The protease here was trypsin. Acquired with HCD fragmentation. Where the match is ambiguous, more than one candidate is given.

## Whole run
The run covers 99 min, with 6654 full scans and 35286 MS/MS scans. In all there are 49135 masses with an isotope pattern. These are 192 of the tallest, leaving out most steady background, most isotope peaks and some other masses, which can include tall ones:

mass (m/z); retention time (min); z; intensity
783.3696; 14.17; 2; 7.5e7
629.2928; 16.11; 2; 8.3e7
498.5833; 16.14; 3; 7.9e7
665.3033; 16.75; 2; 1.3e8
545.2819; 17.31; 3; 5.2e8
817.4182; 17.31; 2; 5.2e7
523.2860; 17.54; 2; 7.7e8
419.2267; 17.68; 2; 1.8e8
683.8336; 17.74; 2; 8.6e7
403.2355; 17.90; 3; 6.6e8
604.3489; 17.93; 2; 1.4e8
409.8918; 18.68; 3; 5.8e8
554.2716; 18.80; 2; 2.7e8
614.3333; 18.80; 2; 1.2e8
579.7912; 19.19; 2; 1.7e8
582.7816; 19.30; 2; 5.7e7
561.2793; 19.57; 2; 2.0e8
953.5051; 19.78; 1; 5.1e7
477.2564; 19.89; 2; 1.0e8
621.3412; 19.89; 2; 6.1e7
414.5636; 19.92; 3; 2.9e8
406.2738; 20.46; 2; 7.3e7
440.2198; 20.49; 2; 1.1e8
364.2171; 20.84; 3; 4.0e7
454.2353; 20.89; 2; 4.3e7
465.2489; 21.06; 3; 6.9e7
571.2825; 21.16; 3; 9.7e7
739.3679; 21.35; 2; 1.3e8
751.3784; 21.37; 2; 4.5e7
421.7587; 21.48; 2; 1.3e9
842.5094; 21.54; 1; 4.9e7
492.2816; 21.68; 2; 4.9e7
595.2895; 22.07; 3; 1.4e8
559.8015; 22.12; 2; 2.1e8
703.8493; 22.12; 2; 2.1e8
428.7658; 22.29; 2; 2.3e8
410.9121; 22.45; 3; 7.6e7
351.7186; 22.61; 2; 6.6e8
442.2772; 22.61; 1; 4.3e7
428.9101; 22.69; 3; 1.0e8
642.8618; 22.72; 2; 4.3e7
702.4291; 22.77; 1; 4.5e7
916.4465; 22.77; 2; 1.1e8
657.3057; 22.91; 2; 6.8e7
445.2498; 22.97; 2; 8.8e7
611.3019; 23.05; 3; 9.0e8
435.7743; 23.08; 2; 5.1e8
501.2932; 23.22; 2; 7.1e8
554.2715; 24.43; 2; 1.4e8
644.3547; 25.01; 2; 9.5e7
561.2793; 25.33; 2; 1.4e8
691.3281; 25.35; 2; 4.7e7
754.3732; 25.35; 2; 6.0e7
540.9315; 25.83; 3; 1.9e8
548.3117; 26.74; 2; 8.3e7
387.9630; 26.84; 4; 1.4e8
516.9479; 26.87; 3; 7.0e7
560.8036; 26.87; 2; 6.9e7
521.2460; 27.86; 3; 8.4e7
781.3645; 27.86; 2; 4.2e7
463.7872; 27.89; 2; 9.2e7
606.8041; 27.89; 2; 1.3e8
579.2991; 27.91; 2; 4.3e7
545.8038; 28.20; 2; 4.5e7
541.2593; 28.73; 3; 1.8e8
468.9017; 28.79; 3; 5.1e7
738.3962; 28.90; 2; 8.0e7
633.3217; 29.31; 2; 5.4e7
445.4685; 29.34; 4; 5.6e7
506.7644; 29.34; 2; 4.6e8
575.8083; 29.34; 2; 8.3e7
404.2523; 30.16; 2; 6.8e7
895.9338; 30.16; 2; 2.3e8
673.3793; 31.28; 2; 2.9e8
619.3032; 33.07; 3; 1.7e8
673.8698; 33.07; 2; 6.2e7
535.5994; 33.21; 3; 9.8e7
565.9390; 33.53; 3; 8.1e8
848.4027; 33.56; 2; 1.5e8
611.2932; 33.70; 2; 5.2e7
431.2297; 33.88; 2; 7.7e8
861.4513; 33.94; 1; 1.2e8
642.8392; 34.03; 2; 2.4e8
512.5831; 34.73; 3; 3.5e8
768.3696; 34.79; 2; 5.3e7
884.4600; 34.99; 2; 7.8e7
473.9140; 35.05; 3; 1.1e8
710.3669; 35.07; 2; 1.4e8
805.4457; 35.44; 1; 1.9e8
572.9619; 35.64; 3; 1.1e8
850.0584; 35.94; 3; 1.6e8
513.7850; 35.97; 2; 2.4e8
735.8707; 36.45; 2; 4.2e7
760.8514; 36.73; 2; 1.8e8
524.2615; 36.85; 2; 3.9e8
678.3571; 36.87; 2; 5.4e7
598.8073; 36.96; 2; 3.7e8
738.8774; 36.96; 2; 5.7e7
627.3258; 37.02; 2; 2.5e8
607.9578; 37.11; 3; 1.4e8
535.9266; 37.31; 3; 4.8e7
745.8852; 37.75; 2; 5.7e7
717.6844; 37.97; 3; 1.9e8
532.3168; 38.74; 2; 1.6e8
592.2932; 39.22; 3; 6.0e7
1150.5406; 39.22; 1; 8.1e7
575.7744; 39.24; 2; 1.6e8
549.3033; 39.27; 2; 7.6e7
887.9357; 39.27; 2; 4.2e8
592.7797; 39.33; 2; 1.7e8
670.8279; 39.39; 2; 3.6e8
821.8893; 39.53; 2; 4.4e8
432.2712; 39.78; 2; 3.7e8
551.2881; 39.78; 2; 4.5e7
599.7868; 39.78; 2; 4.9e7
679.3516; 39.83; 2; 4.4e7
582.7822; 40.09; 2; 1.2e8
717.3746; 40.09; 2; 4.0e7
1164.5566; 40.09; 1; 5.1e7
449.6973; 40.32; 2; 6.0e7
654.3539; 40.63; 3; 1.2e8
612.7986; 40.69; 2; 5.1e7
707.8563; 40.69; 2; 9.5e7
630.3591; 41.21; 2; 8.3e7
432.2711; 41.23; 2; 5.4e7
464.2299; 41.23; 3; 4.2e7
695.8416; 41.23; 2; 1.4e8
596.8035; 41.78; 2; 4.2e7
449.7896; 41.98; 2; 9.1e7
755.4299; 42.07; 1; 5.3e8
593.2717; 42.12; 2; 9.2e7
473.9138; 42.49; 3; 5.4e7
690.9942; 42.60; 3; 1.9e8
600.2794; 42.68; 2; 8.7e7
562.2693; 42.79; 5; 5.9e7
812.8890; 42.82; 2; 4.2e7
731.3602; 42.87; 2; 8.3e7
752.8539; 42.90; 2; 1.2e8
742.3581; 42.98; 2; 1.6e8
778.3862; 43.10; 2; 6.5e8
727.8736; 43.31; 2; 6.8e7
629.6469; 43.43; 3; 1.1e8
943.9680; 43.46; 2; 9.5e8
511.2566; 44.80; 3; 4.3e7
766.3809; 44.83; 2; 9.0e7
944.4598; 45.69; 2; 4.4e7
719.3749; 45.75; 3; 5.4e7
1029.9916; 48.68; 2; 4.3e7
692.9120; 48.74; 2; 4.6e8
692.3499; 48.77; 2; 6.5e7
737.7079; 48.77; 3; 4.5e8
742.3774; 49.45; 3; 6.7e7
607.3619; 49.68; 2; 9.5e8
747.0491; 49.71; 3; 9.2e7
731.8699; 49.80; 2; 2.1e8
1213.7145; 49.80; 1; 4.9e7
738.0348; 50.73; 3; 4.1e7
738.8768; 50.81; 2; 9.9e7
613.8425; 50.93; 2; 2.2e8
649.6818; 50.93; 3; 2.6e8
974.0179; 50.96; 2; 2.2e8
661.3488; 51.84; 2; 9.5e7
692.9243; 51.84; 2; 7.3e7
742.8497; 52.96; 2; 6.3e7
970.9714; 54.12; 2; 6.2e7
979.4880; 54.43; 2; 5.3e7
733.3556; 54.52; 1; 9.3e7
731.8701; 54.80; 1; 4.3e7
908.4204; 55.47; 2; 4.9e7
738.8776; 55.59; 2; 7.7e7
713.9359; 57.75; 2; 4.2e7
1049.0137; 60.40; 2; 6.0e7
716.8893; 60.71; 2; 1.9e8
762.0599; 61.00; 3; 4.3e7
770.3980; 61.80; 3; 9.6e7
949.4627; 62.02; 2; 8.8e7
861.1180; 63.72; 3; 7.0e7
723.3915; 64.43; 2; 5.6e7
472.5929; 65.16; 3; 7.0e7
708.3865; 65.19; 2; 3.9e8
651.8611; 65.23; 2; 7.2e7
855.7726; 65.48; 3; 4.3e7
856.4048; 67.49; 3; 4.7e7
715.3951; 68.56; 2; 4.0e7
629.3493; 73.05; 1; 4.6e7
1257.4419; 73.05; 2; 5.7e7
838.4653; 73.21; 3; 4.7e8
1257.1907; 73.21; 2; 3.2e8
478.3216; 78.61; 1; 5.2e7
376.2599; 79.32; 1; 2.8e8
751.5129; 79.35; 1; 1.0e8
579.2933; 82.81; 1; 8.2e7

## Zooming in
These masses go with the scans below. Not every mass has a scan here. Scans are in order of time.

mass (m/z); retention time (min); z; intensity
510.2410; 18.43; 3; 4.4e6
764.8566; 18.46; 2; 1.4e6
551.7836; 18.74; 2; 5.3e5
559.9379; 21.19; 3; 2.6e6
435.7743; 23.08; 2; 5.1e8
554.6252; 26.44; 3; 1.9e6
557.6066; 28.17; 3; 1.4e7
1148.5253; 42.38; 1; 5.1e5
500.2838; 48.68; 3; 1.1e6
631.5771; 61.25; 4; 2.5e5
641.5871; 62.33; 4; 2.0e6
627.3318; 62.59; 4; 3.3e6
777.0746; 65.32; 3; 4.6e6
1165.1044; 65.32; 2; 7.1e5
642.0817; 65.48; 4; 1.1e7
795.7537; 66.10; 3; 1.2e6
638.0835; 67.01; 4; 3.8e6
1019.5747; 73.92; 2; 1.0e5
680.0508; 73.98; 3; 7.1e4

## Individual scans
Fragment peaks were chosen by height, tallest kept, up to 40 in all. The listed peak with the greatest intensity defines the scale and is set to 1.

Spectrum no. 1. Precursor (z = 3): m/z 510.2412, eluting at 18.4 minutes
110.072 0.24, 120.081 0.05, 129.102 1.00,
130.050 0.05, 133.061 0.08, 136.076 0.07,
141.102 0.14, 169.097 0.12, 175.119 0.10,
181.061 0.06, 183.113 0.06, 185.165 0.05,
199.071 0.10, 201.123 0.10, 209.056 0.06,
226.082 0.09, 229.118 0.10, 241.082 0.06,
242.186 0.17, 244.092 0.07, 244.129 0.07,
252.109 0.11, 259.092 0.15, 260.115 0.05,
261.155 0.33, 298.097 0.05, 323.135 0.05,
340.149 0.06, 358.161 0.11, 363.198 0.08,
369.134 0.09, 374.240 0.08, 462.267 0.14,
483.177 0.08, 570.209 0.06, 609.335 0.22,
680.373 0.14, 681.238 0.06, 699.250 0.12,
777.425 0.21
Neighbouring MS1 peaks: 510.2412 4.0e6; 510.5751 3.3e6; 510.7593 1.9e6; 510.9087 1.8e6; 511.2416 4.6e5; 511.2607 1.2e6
Matches: {"AC[Carbamidomethyl]HNSEVEEVIKN": 0.99}
Ion assignments:
H immonium	110.072
y1	133.061
y2-NH3	244.129
y2	261.155
internal EVE-H2O	340.149
internal EVE	358.161
b3	369.134
y3	374.240
b4	483.177
b5	570.209
b6-H2O	681.238
b6	699.250
Looks chimeric with: ENPAFVSTR, charge 2, m/z 510.76; its peaks: y1 175.119, b2 244.092, y3 363.198, y4 462.267, y5 609.335, y6 680.373, y7 777.425

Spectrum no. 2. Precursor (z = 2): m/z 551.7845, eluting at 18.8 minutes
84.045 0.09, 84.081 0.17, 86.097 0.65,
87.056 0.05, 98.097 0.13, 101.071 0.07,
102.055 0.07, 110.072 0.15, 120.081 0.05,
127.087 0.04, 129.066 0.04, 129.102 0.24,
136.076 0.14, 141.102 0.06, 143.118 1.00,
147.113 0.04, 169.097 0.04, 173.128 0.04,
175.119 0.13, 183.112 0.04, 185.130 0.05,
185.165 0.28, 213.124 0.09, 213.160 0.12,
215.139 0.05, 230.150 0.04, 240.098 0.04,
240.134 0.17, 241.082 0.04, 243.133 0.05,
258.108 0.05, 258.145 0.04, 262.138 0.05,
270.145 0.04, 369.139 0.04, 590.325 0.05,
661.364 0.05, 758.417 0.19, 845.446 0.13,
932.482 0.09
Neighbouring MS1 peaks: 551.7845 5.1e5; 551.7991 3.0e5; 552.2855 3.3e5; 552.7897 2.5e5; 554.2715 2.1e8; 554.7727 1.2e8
Matches: {"QEAERDARK": 0.20, "VLLEEQEKD": 0.05}
More than one sequence is compatible with the scan.
Ion assignments (top candidate):
E-H2O immonium	84.045
K-NH3 immonium	84.081
a1	101.071
E immonium	102.055
y1-H2O	129.102
y1	147.113
b2-H2O	240.098
b2-NH3	241.082
b2	258.108
y7	845.446

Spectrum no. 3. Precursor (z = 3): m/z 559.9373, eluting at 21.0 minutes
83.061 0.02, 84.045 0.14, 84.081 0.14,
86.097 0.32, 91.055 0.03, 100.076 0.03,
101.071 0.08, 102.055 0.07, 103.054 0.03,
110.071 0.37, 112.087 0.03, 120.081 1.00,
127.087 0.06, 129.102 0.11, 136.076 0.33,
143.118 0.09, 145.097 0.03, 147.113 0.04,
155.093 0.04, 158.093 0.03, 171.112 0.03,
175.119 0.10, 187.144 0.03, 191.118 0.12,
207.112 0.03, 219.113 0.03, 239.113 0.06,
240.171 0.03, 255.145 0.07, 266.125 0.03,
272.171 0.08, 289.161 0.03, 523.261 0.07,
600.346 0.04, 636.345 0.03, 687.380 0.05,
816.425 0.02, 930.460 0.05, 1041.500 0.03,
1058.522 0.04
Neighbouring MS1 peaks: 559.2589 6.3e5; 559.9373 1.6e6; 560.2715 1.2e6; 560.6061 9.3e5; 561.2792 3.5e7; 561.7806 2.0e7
Matches: {"FAYTHQNESSLQPR": 0.99}
Ion assignments:
E-H2O immonium	84.045
L/I immonium	86.097
Q immonium	101.071
E immonium	102.055
H immonium	110.071
R-NH3 immonium	112.087
F immonium	120.081
Y immonium	136.076
y1-NH3	158.093
y1	175.119
a2	191.118
b2	219.113
internal TH	239.113
y2-NH3	255.145
internal HQ	266.125
y2	272.171
y5	600.346
y6	687.380
y7	816.425
y8	930.460
y9-NH3	1041.500
y9	1058.522

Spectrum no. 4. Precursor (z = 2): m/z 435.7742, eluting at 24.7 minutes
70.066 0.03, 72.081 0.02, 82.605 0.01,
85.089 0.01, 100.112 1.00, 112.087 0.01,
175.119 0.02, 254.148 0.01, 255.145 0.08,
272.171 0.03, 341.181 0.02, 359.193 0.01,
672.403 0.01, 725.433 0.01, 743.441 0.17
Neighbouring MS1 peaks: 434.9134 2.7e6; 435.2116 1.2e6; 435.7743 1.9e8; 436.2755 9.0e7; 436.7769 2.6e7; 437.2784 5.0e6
Matches: {"VISVSIPR": 0.55}
Ion assignments:
P immonium	70.066
V immonium	72.081
R-NH3 immonium	112.087
y1	175.119
y2-NH3	255.145
y2	272.171

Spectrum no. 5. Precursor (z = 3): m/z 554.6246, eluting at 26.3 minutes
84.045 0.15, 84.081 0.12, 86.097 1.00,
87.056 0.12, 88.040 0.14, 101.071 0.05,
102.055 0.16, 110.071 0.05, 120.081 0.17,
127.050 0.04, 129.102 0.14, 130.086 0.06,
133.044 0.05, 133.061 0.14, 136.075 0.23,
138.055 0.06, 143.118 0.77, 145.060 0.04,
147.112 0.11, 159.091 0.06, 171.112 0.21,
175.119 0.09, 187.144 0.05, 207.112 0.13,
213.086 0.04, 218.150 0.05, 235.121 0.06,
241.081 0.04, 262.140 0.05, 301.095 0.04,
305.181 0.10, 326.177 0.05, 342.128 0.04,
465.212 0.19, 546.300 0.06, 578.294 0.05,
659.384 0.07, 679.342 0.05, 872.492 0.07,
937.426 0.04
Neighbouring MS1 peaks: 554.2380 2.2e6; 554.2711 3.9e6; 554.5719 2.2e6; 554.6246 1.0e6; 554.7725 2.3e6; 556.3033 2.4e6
Matches: {"VRIVNSQGNAVFDDK": 0.60}
Ion assignments:
Q-NH3 immonium	84.045
K-NH3 immonium	84.081
L/I immonium	86.097
N immonium	87.056
D immonium	88.040
Q immonium	101.071
b2-NH3++	120.081
y1-H2O	129.102
y1-NH3	130.086
y1	147.112
y2	262.140

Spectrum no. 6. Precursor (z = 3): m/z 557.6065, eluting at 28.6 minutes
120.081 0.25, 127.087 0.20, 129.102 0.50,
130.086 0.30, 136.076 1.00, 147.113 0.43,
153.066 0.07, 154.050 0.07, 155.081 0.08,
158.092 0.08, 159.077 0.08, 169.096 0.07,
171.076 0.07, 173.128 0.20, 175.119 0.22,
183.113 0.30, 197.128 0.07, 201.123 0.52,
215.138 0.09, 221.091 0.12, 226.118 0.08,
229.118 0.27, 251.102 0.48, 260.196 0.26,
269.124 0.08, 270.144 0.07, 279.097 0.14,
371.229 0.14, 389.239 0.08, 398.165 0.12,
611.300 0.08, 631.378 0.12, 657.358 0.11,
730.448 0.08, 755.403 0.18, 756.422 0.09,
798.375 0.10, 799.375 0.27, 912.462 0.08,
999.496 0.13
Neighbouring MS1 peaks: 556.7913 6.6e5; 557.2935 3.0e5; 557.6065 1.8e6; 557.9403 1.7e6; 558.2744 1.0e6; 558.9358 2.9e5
Matches: no reliable match

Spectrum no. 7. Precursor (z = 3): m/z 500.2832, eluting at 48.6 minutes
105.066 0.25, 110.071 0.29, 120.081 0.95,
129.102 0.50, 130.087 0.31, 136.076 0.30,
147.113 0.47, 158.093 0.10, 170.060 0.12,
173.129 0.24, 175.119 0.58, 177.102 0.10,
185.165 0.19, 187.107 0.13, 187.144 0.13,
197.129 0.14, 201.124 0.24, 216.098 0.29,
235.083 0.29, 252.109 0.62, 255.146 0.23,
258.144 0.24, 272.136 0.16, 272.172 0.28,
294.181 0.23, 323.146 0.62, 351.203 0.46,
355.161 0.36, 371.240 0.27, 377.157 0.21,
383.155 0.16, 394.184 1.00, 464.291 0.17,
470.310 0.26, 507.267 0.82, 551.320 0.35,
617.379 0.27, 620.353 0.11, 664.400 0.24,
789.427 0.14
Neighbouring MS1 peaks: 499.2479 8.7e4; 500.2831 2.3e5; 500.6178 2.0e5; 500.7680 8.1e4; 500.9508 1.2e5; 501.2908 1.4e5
Matches: {"NHAALISQLSLGFK": 0.99}
Ion assignments:
H immonium	110.071
F immonium	120.081
y1-H2O	129.102
y1-NH3	130.087
y1	147.113
internal IS-CO	173.129
internal IS	201.124
internal SQ	216.098
b2-NH3	235.083
b2	252.109
internal SLG	258.144
y2	294.181
b3	323.146
y3	351.203
b4-NH3	377.157
b4	394.184
y4	464.291
b5	507.267
y5	551.320
b6	620.353
y6	664.400

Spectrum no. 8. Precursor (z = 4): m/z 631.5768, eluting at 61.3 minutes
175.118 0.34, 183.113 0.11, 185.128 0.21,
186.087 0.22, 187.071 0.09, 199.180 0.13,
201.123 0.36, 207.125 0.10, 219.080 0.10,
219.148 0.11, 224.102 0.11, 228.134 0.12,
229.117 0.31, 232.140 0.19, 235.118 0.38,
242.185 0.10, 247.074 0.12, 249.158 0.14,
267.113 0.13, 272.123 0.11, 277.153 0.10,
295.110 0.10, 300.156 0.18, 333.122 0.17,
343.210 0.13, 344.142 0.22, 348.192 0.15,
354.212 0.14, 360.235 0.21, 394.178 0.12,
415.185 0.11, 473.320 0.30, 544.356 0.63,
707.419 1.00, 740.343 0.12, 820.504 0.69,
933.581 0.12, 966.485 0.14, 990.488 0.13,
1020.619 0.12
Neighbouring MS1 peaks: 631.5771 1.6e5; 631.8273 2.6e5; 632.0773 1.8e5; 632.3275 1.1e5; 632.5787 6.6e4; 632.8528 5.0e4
Matches: {"NAM[Oxidation]FVPHYNLN[Deamidated]ANSIIYALKGR": 0.25, "NAM[Oxidation]FVPHYN[Deamidated]LNANSIIYALKGR": 0.25, "NAM[Oxidation]FVPHYNLNAN[Deamidated]SIIYALKGR": 0.20, "NAM[Oxidation]FVPHYNLNAN[Deamidated]SILYALKGR": 0.20}
Ion assignments (top candidate):
y1	175.118
internal SI-H2O	183.113
internal AL	185.128
b2	186.087
internal N[Deamidated]A	187.071
internal SI	201.123
internal PH-CO	207.125
internal AM[Oxidation]	219.080
internal NL	228.134
internal LN[Deamidated]	229.117
y2	232.140
internal PH	235.118
internal LK	242.185
internal IY-CO	249.158
internal IY	277.153
internal M[Oxidation]F	295.110
internal LN[Deamidated]A	300.156
b3	333.122
y3-NH3	343.210
internal IYA	348.192
y6++	354.212
y3	360.235
internal M[Oxidation]FV	394.178
y4	473.320
y5	544.356
y6	707.419
y7	820.504
y8	933.581
y9	1020.619

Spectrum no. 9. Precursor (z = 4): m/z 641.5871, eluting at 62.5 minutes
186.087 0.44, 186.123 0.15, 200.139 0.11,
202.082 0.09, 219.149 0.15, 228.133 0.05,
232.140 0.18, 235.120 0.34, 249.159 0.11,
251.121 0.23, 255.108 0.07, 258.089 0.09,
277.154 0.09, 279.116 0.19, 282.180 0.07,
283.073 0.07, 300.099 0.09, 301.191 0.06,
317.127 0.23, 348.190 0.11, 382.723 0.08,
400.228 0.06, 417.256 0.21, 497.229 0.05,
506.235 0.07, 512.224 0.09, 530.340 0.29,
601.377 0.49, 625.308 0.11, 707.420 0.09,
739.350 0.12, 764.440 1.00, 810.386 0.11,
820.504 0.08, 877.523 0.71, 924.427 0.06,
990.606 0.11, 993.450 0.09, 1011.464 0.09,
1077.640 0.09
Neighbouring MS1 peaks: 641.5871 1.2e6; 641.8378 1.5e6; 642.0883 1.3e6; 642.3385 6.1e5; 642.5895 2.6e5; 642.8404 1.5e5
Matches: {"NAMFVPHYNLNANSIIYALK[Carbamidomethyl]GR": 0.20, "NAMFVPHYNLNANSILYALK[Carbamidomethyl]GR": 0.20}
Mass alone cannot separate the I and L versions.
Ion assignments (top candidate):
b2	186.087
internal NL-CO	200.139
internal NS	202.082
internal NL	228.133
y2	232.140
internal PH	235.120
internal IY-CO	249.159
internal MF-CO	251.121
internal IY	277.154
internal MF	279.116
b3-NH3	300.099
y5++	301.191
b3	317.127
internal IYA	348.190
y6++	382.723
y3-NH3	400.228
y3	417.256
internal PHYN	512.224
y4	530.340
y5	601.377
internal PHYNL	625.308
internal PHYNLN	739.350
y6	764.440
y7	877.523
y8	990.606
y9	1077.640

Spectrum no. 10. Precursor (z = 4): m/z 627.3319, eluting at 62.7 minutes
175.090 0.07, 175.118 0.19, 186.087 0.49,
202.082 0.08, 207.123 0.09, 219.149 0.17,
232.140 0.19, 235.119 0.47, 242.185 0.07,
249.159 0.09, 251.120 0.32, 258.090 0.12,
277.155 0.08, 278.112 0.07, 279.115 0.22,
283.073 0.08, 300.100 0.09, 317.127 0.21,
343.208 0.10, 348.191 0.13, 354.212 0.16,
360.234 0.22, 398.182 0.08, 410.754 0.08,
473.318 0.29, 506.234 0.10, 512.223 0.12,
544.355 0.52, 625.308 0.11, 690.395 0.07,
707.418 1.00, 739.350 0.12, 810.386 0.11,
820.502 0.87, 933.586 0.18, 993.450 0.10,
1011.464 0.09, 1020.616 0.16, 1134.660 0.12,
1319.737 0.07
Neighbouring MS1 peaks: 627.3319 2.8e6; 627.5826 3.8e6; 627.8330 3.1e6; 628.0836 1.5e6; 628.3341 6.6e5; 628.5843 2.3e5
Matches: {"NAMFVPHYNLNANSIIYALKGR": 0.50, "NAMFVPHYNLNANSILYALKGR": 0.50}
Mass alone cannot separate the I and L versions.
Ion assignments (top candidate):
y1	175.118
b2	186.087
internal NS	202.082
internal PH-CO	207.123
y2	232.140
internal PH	235.119
internal LK	242.185
internal IY-CO	249.159
internal MF-CO	251.120
internal IY	277.155
internal YN	278.112
internal MF	279.115
b3-NH3	300.100
b3	317.127
y3-NH3	343.208
internal IYA	348.191
y6++	354.212
y3	360.234
internal PHY	398.182
y7++	410.754
y4	473.318
internal PHYN	512.223
y5	544.355
internal PHYNL	625.308
y6-NH3	690.395
y6	707.418
internal PHYNLN	739.350
y7	820.502
y8	933.586
y9	1020.616
y10	1134.660
y12	1319.737

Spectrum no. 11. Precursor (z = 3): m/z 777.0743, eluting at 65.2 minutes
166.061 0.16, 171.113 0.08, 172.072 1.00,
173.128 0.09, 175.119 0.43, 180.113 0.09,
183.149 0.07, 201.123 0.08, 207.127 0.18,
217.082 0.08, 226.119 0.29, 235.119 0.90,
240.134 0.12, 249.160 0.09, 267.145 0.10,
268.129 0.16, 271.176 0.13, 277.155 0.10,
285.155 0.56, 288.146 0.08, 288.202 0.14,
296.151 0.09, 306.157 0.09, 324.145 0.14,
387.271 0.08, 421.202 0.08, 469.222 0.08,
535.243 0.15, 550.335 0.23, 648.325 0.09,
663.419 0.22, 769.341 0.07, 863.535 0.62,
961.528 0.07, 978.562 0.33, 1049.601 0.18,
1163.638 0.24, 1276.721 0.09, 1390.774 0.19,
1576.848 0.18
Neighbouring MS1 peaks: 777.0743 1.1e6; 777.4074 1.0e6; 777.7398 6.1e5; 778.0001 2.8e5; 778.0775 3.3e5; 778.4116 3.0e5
Matches: {"NGIYAPHWNINAN[Deamidated]SLLYVIR": 0.99}
Ion assignments:
internal GI	171.113
b2	172.072
internal SL-CO	173.128
y1	175.119
internal SL	201.123
internal PH	235.119
internal IY-CO	249.160
b3-H2O	267.145
b3-NH3	268.129
y2-NH3	271.176
internal IY	277.155
b3	285.155
y2	288.202
internal HW-CO	296.151
internal APH	306.157
internal HW	324.145
y3	387.271
internal YAPH	469.222
internal PHWN	535.243
y4	550.335
internal PHWNI	648.325
y5	663.419
y7	863.535
y8-NH3	961.528
y8	978.562
y9	1049.601
y10	1163.638
y11	1276.721
y12	1390.774
y13	1576.848

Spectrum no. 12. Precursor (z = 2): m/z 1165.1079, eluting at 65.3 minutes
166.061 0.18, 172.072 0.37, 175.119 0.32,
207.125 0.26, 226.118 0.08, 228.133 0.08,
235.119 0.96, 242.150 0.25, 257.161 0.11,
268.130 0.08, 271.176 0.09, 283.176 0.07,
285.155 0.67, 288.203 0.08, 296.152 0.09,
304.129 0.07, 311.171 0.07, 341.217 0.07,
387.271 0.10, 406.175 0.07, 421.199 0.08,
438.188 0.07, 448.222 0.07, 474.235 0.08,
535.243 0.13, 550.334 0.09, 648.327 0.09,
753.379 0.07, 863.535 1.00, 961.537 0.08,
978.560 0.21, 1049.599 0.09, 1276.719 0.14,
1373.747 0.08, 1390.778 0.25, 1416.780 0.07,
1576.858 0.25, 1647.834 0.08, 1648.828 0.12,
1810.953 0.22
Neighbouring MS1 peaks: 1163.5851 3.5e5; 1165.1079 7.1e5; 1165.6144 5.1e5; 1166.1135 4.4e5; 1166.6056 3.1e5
The same neutral mass as scan 11, in a different charge state and at about the same time. Recurring here: that scan's y3, y4, y7, y8, y9, y11, y12 and y13.
Matches: {"NGIYAPHWNINAN[Deamidated]SLLYVIR": 0.99}
Ion assignments:
b2	172.072
y1	175.119
internal PH-CO	207.125
internal NI	228.133
internal PH	235.119
a3	257.161
b3-NH3	268.130
y2-NH3	271.176
b3	285.155
y2	288.203
y3	387.271
internal PHW	421.199
internal HWN	438.188
b4	448.222
internal PHWN	535.243
y4	550.334
internal PHWNI	648.327
y7	863.535
y8-NH3	961.537
y8	978.560
y9	1049.599
y11	1276.719
y12-NH3	1373.747
y12	1390.778
y13	1576.858
y15	1810.953

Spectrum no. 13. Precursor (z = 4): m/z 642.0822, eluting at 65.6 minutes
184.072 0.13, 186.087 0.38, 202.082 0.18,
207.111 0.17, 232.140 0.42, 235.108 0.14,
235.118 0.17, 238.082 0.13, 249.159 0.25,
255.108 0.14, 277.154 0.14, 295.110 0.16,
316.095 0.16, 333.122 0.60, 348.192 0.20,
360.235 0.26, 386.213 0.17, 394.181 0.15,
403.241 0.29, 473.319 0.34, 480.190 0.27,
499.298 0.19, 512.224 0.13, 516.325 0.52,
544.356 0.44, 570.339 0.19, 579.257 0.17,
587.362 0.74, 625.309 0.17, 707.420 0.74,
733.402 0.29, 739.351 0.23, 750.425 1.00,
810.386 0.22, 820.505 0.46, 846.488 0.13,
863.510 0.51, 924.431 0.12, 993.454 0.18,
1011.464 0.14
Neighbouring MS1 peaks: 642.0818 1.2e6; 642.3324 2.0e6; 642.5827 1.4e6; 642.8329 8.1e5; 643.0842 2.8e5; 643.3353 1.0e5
Matches: {"NAM[Oxidation]FVPHYNLNANSIIYALK[Carbamyl]GR": 0.20, "NAM[Oxidation]FVPHYNLNANSILYALK[Carbamyl]GR": 0.20}
Mass alone cannot separate the I and L versions.
Ion assignments (top candidate):
internal NS-H2O	184.072
b2	186.087
internal NS	202.082
internal YA-CO	207.111
y2	232.140
internal YA	235.108
internal PH	235.118
internal IY-CO	249.159
internal IY	277.154
internal M[Oxidation]F	295.110
b3-NH3	316.095
b3	333.122
internal IYA	348.192
y3-NH3	386.213
internal M[Oxidation]FV	394.181
y3	403.241
b4	480.190
y4-NH3	499.298
internal PHYN	512.224
y4	516.325
y5-NH3	570.339
b5	579.257
y5	587.362
internal PHYNL	625.309
y6-NH3	733.402
internal PHYNLN	739.351
y6	750.425
y7-NH3	846.488
y7	863.510

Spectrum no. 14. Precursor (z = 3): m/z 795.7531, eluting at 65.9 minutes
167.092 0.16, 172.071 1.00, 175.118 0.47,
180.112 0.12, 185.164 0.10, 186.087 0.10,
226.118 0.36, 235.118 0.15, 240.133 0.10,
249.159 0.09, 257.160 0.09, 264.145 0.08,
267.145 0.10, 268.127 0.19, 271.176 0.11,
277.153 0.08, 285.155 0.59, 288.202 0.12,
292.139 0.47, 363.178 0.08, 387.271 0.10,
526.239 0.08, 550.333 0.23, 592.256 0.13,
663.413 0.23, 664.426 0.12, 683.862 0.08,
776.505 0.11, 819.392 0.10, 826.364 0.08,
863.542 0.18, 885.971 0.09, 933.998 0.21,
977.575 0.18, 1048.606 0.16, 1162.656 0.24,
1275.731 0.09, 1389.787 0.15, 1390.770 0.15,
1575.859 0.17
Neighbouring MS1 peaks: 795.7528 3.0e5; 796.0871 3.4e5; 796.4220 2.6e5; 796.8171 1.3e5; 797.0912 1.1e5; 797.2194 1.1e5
Compared with scan 12, this peptide measures about 56.04 Da heavier. Recurring here: that scan's b2, b3, y1, y2, y3 and y4.
Matches: {"NGIYAPH[Carbamidomethyl]WNINANSLLYVIR": 0.75}
Ion assignments:
b2	172.071
y1	175.118
internal NA	186.087
internal IY-CO	249.159
a3	257.160
internal PH[Carbamidomethyl]-CO	264.145
b3-H2O	267.145
b3-NH3	268.127
y2-NH3	271.176
internal IY	277.153
b3	285.155
y2	288.202
internal PH[Carbamidomethyl]	292.139
internal APH[Carbamidomethyl]	363.178
y3	387.271
internal YAPH[Carbamidomethyl]	526.239
y4	550.333
y5	663.413
y6	776.505
internal PH[Carbamidomethyl]WNIN	819.392
y15++	933.998
y8	977.575
y9	1048.606
y10	1162.656
y11	1275.731
y12	1389.787
y13	1575.859

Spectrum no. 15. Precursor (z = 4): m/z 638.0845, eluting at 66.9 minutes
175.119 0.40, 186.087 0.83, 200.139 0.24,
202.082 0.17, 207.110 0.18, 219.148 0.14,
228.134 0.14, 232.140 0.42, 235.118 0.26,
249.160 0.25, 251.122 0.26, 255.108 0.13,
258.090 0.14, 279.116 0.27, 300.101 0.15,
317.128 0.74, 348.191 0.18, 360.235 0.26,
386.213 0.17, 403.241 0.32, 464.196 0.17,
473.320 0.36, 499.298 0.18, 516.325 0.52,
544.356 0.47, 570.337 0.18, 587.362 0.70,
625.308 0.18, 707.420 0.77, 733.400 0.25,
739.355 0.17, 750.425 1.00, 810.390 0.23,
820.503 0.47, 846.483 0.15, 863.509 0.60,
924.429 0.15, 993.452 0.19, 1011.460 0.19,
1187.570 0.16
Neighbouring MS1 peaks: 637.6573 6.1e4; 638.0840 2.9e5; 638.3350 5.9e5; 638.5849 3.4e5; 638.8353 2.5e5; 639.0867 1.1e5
Matches: {"NAMFVPHYNLNANSIIYALK[Carbamyl]GR": 0.45, "NAMFVPHYNLNANSILYALK[Carbamyl]GR": 0.45}
Mass alone cannot separate the I and L versions.
Ion assignments (top candidate):
y1	175.119
b2	186.087
internal NL-CO	200.139
internal NS	202.082
internal NL	228.134
y2	232.140
internal PH	235.118
internal MF-CO	251.122
internal MF	279.116
b3-NH3	300.101
b3	317.128
internal IYA	348.191
y3-NH3	386.213
y3	403.241
b4	464.196
y4-NH3	499.298
y4	516.325
y5-NH3	570.337
y5	587.362
internal PHYNL	625.308
y6-NH3	733.400
internal PHYNLN	739.355
y6	750.425
y7-NH3	846.483
y7	863.509
b10	1187.570

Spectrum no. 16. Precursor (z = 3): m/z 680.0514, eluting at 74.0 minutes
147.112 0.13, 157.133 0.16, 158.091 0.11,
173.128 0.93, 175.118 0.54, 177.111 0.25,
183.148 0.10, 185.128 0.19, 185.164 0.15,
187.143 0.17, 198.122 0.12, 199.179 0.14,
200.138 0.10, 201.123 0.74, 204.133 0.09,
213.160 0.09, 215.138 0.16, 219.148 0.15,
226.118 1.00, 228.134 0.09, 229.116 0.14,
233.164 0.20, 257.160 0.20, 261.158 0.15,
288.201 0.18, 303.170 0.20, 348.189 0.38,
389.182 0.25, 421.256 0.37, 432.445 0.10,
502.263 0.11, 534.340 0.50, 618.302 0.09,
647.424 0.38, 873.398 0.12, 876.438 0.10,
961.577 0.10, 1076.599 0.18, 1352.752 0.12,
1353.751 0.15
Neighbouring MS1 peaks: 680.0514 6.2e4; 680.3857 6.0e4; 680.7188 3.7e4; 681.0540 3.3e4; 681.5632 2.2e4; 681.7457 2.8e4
Matches: {"SLFIPQYLDSNLIIFVR": 0.99}
Ion assignments:
y1-NH3	158.091
a2	173.128
y1	175.118
internal PQ-CO	198.122
internal NL-CO	200.138
b2	201.123
internal PQ	226.118
internal NL	228.134
internal LD	229.116
internal LF-CO	233.164
y2-NH3	257.160
internal LF	261.158
b3	348.189
internal PQY	389.182
y3	421.256
internal IPQY	502.263
y4	534.340
y5	647.424
y8	961.577
y9	1076.599
y11	1352.752
y11 M+1	1353.751

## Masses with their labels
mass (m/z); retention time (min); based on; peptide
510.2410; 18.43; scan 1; AC[Carbamidomethyl]HNSEVEEVIKN
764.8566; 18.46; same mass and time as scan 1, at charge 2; AC[Carbamidomethyl]HNSEVEEVIKN
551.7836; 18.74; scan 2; QEAERDARK (only a guess)
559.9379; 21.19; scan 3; FAYTHQNESSLQPR
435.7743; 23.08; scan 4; VISVSIPR (uncertain)
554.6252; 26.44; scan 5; VRIVNSQGNAVFDDK (uncertain)
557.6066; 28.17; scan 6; not assigned
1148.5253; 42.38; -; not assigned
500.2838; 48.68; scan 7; NHAALISQLSLGFK
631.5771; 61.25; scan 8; NAM[Oxidation]FVPHYNLN[Deamidated]ANSIIYALKGR (site uncertain)
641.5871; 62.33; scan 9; NAMFVPHYNLNANSIIYALK[Carbamidomethyl]GR (only a guess)
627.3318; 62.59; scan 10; NAMFVPHYNLNANSIIYALKGR (I or L uncertain)
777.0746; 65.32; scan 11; NGIYAPHWNINAN[Deamidated]SLLYVIR
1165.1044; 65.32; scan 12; NGIYAPHWNINAN[Deamidated]SLLYVIR
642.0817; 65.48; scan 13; NAM[Oxidation]FVPHYNLNANSIIYALK[Carbamyl]GR (only a guess)
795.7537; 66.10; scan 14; NGIYAPH[Carbamidomethyl]WNINANSLLYVIR (uncertain)
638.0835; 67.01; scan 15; NAMFVPHYNLNANSIIYALK[Carbamyl]GR (I or L uncertain)
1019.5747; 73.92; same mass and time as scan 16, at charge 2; SLFIPQYLDSNLIIFVR
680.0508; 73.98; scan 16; SLFIPQYLDSNLIIFVR